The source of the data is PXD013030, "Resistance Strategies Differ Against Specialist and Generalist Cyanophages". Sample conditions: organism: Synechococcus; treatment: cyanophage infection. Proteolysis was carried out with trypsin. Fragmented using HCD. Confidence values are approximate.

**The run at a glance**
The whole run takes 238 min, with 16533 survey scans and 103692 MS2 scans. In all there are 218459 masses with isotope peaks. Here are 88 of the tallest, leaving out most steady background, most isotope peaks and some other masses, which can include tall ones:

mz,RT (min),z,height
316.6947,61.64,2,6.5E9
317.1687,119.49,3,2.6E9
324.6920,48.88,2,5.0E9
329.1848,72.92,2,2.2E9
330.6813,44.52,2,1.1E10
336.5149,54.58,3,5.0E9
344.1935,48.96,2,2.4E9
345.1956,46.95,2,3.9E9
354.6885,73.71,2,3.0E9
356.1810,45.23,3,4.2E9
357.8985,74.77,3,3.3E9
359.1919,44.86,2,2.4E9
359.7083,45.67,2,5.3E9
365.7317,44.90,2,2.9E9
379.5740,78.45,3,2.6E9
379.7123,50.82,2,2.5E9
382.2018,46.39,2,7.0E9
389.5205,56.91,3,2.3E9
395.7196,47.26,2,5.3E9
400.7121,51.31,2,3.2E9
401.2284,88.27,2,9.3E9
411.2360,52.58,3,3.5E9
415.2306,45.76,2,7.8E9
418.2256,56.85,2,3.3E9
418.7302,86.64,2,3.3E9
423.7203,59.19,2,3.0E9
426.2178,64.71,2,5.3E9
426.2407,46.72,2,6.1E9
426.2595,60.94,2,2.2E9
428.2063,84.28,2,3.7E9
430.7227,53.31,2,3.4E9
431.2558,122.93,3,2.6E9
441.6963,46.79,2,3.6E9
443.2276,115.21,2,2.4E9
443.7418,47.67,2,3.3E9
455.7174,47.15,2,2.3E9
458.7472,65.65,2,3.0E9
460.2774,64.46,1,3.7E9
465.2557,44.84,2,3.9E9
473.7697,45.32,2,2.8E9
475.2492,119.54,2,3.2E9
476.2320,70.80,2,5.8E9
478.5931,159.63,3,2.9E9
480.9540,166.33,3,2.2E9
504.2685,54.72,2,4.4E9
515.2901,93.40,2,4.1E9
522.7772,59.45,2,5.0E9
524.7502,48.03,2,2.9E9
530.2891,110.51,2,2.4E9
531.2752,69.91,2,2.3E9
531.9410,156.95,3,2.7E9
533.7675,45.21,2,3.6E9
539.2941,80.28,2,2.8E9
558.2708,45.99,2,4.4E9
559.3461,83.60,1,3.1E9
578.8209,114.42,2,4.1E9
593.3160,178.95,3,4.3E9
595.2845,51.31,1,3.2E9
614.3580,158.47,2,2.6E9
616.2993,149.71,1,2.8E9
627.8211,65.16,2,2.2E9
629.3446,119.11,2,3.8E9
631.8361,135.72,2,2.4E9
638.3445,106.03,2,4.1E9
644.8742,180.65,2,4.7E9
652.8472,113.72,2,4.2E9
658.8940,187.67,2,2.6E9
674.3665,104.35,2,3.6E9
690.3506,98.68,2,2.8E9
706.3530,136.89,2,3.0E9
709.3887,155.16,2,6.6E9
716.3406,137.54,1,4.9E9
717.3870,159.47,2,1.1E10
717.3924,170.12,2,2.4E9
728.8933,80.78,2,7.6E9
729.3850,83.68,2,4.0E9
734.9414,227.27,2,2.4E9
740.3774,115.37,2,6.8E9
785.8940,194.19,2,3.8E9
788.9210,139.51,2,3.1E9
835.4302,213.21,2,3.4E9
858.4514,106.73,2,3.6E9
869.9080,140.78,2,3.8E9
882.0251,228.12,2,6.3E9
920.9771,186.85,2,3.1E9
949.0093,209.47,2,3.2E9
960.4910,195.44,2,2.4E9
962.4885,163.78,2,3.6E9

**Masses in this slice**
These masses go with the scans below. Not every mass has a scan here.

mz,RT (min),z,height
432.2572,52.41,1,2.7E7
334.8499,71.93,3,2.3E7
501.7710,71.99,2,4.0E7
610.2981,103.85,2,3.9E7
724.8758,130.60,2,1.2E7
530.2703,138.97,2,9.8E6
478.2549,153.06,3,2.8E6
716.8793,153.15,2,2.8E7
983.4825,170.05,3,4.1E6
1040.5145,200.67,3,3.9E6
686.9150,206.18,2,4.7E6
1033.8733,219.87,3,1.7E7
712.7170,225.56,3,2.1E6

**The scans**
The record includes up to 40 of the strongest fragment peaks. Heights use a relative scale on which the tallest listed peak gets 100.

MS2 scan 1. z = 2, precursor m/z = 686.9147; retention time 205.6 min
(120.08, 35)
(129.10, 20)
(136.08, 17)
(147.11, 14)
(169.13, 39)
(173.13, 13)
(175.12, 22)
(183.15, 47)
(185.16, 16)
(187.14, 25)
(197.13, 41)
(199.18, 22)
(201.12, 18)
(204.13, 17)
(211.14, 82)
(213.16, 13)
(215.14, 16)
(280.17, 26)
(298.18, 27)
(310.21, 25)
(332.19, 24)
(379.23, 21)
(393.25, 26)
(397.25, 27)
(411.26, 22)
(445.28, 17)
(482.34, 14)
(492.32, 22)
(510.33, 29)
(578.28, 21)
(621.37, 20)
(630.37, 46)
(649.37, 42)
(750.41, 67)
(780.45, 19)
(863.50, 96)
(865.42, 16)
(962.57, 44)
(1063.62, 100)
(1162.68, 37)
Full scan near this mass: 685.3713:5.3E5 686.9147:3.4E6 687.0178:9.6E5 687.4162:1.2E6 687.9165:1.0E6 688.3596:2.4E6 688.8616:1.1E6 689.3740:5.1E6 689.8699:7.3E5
Best candidate: LPVTVITGFLGAGK
Match probability: 99%
Peaks accounted for:
1063.62 y11
863.50 y9
211.14 b2
750.41 y8
183.15 a2
630.37 y13++
962.57 y10
649.37 y7
197.13 internal-PV
169.13 internal-PV-CO
1162.68 y12
120.08 F immonium
510.33 b5
298.18 internal-PVT
397.25 internal-PVTV
393.25 b4-H2O
280.17 internal-PVT-H2O
310.21 b3
187.14 internal-IT-CO
332.19 y4
492.32 b5-H2O
411.26 b4
129.10 y1-H2O
621.37 y13-H2O++
201.12 internal-VT
445.28 y5
204.13 y2
185.16 internal-VI-CO
215.14 internal-IT
482.34 a5
147.11 y1
213.16 internal-VI
173.13 internal-VT-CO

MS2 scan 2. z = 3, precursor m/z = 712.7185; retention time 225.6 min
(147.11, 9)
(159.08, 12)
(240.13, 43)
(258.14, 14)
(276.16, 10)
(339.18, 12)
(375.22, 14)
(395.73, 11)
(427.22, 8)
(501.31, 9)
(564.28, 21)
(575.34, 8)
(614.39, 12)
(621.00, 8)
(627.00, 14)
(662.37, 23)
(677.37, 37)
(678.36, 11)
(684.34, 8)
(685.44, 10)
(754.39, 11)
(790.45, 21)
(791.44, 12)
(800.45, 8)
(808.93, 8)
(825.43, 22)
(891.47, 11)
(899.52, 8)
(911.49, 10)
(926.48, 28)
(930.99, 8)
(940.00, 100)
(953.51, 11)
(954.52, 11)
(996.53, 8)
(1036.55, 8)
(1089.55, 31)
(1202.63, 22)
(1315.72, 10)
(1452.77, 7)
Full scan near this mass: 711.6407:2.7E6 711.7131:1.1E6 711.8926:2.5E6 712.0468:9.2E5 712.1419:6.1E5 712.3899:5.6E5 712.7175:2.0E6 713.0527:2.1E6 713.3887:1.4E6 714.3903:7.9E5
Best candidate: ASVPSIEHLLYTYSSIVEK
Match probability: 90%
Peaks accounted for:
940.00 y16++
240.13 b3-H2O
677.37 internal-PSIEHL
1089.55 y9
926.48 y8
662.37 y6
1202.63 y10
825.43 y7
564.28 internal-PSIEH
258.14 b3
627.00 y16+++
375.22 y3
159.08 b2
891.47 y15++
1315.72 y11
276.16 y2
147.11 y1
427.22 internal-PSIE
930.99 b17++
575.34 y5
1452.77 y12

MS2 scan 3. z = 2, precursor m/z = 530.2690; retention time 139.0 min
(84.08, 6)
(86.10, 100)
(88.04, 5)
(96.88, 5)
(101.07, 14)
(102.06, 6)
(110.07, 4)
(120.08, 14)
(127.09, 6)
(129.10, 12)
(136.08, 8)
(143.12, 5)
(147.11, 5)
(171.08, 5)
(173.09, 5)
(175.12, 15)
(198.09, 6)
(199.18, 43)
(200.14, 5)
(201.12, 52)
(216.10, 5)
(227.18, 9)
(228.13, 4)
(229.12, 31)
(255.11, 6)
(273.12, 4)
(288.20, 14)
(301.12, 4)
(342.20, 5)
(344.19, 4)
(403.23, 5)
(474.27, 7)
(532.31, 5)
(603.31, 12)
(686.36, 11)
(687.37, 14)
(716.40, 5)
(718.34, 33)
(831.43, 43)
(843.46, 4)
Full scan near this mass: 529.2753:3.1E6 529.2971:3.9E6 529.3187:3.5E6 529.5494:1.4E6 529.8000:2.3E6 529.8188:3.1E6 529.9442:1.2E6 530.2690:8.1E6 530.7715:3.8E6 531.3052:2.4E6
Best candidate: DLLDEAVER
Match probability: 99%
Peaks accounted for:
86.10 L/I immonium
201.12 a2
199.18 internal-LL-CO
831.43 y7
718.34 y6
229.12 b2
175.12 y1
603.31 y5
227.18 internal-LL
474.27 y4
102.06 E immonium
403.23 y3
88.04 a1
342.20 b3

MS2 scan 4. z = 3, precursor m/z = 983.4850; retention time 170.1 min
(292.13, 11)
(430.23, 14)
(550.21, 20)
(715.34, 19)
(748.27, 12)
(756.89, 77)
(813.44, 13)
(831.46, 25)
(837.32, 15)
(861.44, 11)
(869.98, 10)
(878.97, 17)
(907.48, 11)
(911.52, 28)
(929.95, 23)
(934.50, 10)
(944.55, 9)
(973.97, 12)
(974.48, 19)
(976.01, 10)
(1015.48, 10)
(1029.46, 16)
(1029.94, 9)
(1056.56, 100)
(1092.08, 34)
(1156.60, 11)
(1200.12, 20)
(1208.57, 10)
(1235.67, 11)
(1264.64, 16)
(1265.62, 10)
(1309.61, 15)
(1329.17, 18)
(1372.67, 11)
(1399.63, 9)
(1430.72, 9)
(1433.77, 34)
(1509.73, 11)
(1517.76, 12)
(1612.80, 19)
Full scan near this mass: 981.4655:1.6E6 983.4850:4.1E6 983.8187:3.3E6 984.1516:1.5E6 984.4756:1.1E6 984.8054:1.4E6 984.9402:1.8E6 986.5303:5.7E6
Best candidate: [+57.0215]-FSEESEAPFELIPGDDDARKEQIIR
Match probability: 40%
Peaks accounted for:
1056.56 y18++
756.89 y13++
1092.08 y19++
1200.12 y21++
550.21 b4
1329.17 y23++
1264.64 y22++
837.32 b7
813.44 y14++
748.27 b6-H2O
1156.60 y20++
292.13 b2
1372.67 y24++
934.50 y16++
869.98 y15++

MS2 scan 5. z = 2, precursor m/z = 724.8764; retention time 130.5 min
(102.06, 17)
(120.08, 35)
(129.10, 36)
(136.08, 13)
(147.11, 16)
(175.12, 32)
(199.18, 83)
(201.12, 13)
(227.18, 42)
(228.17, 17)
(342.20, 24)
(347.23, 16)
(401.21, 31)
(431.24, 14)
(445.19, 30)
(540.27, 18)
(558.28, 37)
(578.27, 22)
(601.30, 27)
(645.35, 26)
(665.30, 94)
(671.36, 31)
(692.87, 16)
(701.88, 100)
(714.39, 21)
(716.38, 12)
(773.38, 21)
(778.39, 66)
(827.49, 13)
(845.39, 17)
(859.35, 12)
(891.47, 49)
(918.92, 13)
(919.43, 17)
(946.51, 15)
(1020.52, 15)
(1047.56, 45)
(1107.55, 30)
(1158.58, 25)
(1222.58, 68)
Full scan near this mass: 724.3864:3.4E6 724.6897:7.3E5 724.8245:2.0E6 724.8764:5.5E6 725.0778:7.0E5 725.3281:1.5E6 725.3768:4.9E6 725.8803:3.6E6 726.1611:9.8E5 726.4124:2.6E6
Best candidate: ILDSELLSM[+15.9949]QQR
Match probability: 99%
Peaks accounted for:
665.30 y5
199.18 a2
1222.58 y10
778.39 y6
891.47 y7
227.18 b2
558.28 b5
175.12 y1
671.36 b6
1107.55 y9
445.19 internal-LDSE
601.30 y5-CH4SO
1158.58 y10-CH4SO
342.20 b3
578.27 y4
714.39 y6-CH4SO
540.27 b5-H2O
102.06 E immonium
692.87 parent-CH4SO++
1020.52 y8
431.24 y3
201.12 internal-LS

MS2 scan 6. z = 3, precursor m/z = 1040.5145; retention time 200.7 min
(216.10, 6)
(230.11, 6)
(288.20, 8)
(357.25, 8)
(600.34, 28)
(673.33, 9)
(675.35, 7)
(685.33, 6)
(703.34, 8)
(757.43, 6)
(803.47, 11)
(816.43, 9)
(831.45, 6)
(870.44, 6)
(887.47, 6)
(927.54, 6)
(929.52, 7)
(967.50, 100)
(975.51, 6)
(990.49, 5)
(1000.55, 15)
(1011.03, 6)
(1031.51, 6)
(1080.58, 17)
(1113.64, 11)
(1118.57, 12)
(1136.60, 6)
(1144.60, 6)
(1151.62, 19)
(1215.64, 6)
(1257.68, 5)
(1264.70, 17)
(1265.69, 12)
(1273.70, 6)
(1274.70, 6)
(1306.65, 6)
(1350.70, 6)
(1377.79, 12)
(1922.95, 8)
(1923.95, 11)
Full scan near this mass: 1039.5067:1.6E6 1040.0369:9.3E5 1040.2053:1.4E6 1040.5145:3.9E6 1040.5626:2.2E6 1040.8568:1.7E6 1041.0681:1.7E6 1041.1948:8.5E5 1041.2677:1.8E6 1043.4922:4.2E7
Best candidate: LLTTPAPLQQ[+0.9840]ALDQEYAQM[+15.9949]DFQPVQEK
Match probability: 15%
Lower-ranked matches: LLTTPAPLQQALDQ[+0.9840]EYAQM[+15.9949]DFQPVQEK (15%); LLTTPAPLQ[+0.9840]QALDQEYAQM[+15.9949]DFQPVQEK (15%); LLTTPAPLQQALDQEYAQ[+0.9840]M[+15.9949]DFQPVQEK (10%)
Fragments explained for the first candidate:
600.34 y5
990.49 y8

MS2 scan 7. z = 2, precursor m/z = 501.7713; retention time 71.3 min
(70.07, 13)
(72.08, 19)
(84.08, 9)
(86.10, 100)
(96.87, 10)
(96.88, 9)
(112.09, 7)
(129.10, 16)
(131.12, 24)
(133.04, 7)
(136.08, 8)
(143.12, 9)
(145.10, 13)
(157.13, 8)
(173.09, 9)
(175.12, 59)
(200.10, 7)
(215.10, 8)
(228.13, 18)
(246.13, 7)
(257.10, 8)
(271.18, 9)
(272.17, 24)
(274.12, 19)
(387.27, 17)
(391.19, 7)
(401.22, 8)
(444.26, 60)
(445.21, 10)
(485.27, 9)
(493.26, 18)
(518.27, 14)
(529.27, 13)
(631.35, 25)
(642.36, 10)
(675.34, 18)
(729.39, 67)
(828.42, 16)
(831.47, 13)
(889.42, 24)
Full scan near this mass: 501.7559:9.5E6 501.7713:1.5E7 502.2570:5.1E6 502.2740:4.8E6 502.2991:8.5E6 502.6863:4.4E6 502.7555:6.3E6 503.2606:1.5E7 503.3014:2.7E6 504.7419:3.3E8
Best candidate: DRNLLTDR
Match probability: 90%
Peaks accounted for:
86.10 L/I immonium
444.26 y7++
175.12 y1
493.26 parent-NH3++
828.42 b7
112.09 R-NH3 immonium
391.19 y3

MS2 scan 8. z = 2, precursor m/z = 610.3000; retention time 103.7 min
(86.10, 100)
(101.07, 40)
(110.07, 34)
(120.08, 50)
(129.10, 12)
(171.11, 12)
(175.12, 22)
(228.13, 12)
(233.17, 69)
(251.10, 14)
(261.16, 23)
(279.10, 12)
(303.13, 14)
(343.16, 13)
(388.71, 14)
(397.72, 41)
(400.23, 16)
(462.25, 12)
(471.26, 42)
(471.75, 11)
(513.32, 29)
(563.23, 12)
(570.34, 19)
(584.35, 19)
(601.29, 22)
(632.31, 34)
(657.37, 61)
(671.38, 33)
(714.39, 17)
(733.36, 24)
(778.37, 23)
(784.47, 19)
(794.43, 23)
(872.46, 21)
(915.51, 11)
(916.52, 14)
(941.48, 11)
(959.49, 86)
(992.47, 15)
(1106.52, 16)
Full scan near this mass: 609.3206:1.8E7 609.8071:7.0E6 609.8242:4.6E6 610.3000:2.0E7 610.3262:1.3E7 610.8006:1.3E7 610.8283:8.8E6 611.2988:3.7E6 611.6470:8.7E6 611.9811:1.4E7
Best candidate: LNDVEASTGWK
Match probability: 90%
Peaks accounted for:
86.10 L/I immonium
778.37 y7
601.29 parent-H2O++
992.47 y9
343.16 b3
129.10 y1-H2O
228.13 b2
Probable second peptide in the scan: LFSGTSNPGLAR, charge 2, m/z 610.33; its peaks: y1 175.12, b2 261.16, y5 513.32, y7 714.39, y9 872.46, y10 959.49

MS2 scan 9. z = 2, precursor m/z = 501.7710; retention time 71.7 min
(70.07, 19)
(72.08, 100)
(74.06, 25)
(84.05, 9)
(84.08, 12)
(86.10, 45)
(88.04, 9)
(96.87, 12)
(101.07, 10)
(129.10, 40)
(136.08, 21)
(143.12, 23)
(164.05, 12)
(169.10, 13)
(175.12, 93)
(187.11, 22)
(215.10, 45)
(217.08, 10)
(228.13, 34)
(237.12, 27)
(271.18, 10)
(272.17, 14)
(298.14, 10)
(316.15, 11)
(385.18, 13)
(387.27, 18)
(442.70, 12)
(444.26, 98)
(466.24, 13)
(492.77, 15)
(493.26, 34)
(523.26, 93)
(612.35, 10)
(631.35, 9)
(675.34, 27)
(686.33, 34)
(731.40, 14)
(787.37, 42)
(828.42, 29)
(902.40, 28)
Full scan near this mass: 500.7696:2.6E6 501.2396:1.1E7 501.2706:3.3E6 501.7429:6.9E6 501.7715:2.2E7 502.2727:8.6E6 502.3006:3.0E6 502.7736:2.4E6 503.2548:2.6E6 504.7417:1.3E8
Same precursor as scan 7 and at about the same time. Shared peaks include scan 7's b7, y1 and y7++.
Best candidate: DRNLLTDR
Match probability: 98%
Peaks accounted for:
444.26 y7++
175.12 y1
86.10 L/I immonium
493.26 parent-NH3++
828.42 b7
74.06 T immonium
492.77 parent-H2O++
731.40 y6
612.35 b5
88.04 a1

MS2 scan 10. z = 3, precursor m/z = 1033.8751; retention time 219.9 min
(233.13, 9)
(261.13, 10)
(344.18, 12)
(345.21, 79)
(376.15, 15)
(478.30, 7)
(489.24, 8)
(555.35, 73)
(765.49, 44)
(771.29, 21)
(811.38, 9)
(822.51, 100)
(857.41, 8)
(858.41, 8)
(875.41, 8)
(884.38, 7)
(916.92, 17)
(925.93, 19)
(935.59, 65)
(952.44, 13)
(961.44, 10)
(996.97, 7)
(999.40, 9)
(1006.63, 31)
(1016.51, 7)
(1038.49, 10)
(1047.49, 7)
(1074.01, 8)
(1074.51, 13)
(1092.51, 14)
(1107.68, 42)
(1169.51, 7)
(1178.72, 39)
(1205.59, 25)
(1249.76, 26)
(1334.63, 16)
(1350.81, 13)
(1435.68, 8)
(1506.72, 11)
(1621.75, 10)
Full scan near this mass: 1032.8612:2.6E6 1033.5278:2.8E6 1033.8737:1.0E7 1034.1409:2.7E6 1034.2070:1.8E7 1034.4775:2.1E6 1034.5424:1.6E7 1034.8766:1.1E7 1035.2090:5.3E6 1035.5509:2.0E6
Best candidate: M[+15.9949]LDLSC[+57.0215]DKIIETADQTAATAIGPIPLPTK
Match probability: 99%
Peaks accounted for:
822.51 y8
345.21 y3
555.35 y5
935.59 y9
765.49 y7
1107.68 y11
1178.72 y12
1006.63 y10
1249.76 y13
1205.59 b10
925.93 b16++
916.92 b16-H2O++
1334.63 b11
376.15 b3
1092.51 b9
1350.81 y14
1074.51 b9-H2O
952.44 b17-H2O++
344.18 internal-IET
1506.72 b13
1038.49 b19-H2O++
961.44 b17++
1621.75 b14
261.13 b2
811.38 b14++
233.13 a2
1074.01 b20-H2O++
489.24 b4
875.41 b15++
1435.68 b12
996.97 b18++
1047.49 b19++

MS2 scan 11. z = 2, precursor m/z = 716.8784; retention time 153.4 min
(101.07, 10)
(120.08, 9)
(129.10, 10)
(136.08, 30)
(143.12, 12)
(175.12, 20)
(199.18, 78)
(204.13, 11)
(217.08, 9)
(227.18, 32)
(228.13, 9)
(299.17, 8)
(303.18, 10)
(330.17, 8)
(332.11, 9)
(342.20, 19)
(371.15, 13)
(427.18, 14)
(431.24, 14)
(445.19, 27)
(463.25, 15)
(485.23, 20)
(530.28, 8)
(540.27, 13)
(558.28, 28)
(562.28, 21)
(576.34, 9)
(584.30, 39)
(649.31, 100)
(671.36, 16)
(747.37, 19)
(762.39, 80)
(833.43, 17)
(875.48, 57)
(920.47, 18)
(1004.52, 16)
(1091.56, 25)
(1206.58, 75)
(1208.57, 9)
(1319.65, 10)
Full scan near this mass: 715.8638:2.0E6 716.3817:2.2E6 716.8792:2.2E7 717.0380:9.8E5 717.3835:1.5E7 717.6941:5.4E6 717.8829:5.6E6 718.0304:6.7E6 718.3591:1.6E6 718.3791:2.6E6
Compared with scan 5, this peptide measures about 16.00 Da lighter. The peaks in common include that scan's b2, b3, b5, b6, y1 and y3. Moved by the same mass: that scan's y4 to 562.28, y5 to 649.31, y6 to 762.39, y7 to 875.48, y8 to 1004.52.
Best candidate: ILDSELLSMQQR
Match probability: 99%
Peaks accounted for:
649.31 y5
762.39 y6
199.18 a2
1206.58 y10
875.48 y7
227.18 b2
558.28 b5
445.19 internal-LDSE
1091.56 y9
562.28 y4
175.12 y1
342.20 b3
1004.52 y8
671.36 b6
431.24 y3
540.27 b5-H2O
1319.65 y11
101.07 Q immonium
303.18 y2
217.08 internal-SE
332.11 internal-DSE
330.17 internal-SEL
530.28 a5

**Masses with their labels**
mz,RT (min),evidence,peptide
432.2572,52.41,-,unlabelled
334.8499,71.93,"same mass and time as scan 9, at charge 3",DRNLLTDR
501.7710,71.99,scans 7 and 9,DRNLLTDR
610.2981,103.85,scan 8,LNDVEASTGWK
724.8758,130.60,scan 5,ILDSELLSM[+15.9949]QQR
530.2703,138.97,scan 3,DLLDEAVER
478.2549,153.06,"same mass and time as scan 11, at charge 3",ILDSELLSMQQR
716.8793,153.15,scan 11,ILDSELLSMQQR
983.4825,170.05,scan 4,[+57.0215]-FSEESEAPFELIPGDDDARKEQIIR (only a guess)
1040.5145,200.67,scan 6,LLTTPAPLQQ[+0.9840]ALDQEYAQM[+15.9949]DFQPVQEK (only a guess)
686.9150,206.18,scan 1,LPVTVITGFLGAGK
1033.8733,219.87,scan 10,M[+15.9949]LDLSC[+57.0215]DKIIETADQTAATAIGPIPLPTK
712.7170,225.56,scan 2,ASVPSIEHLLYTYSSIVEK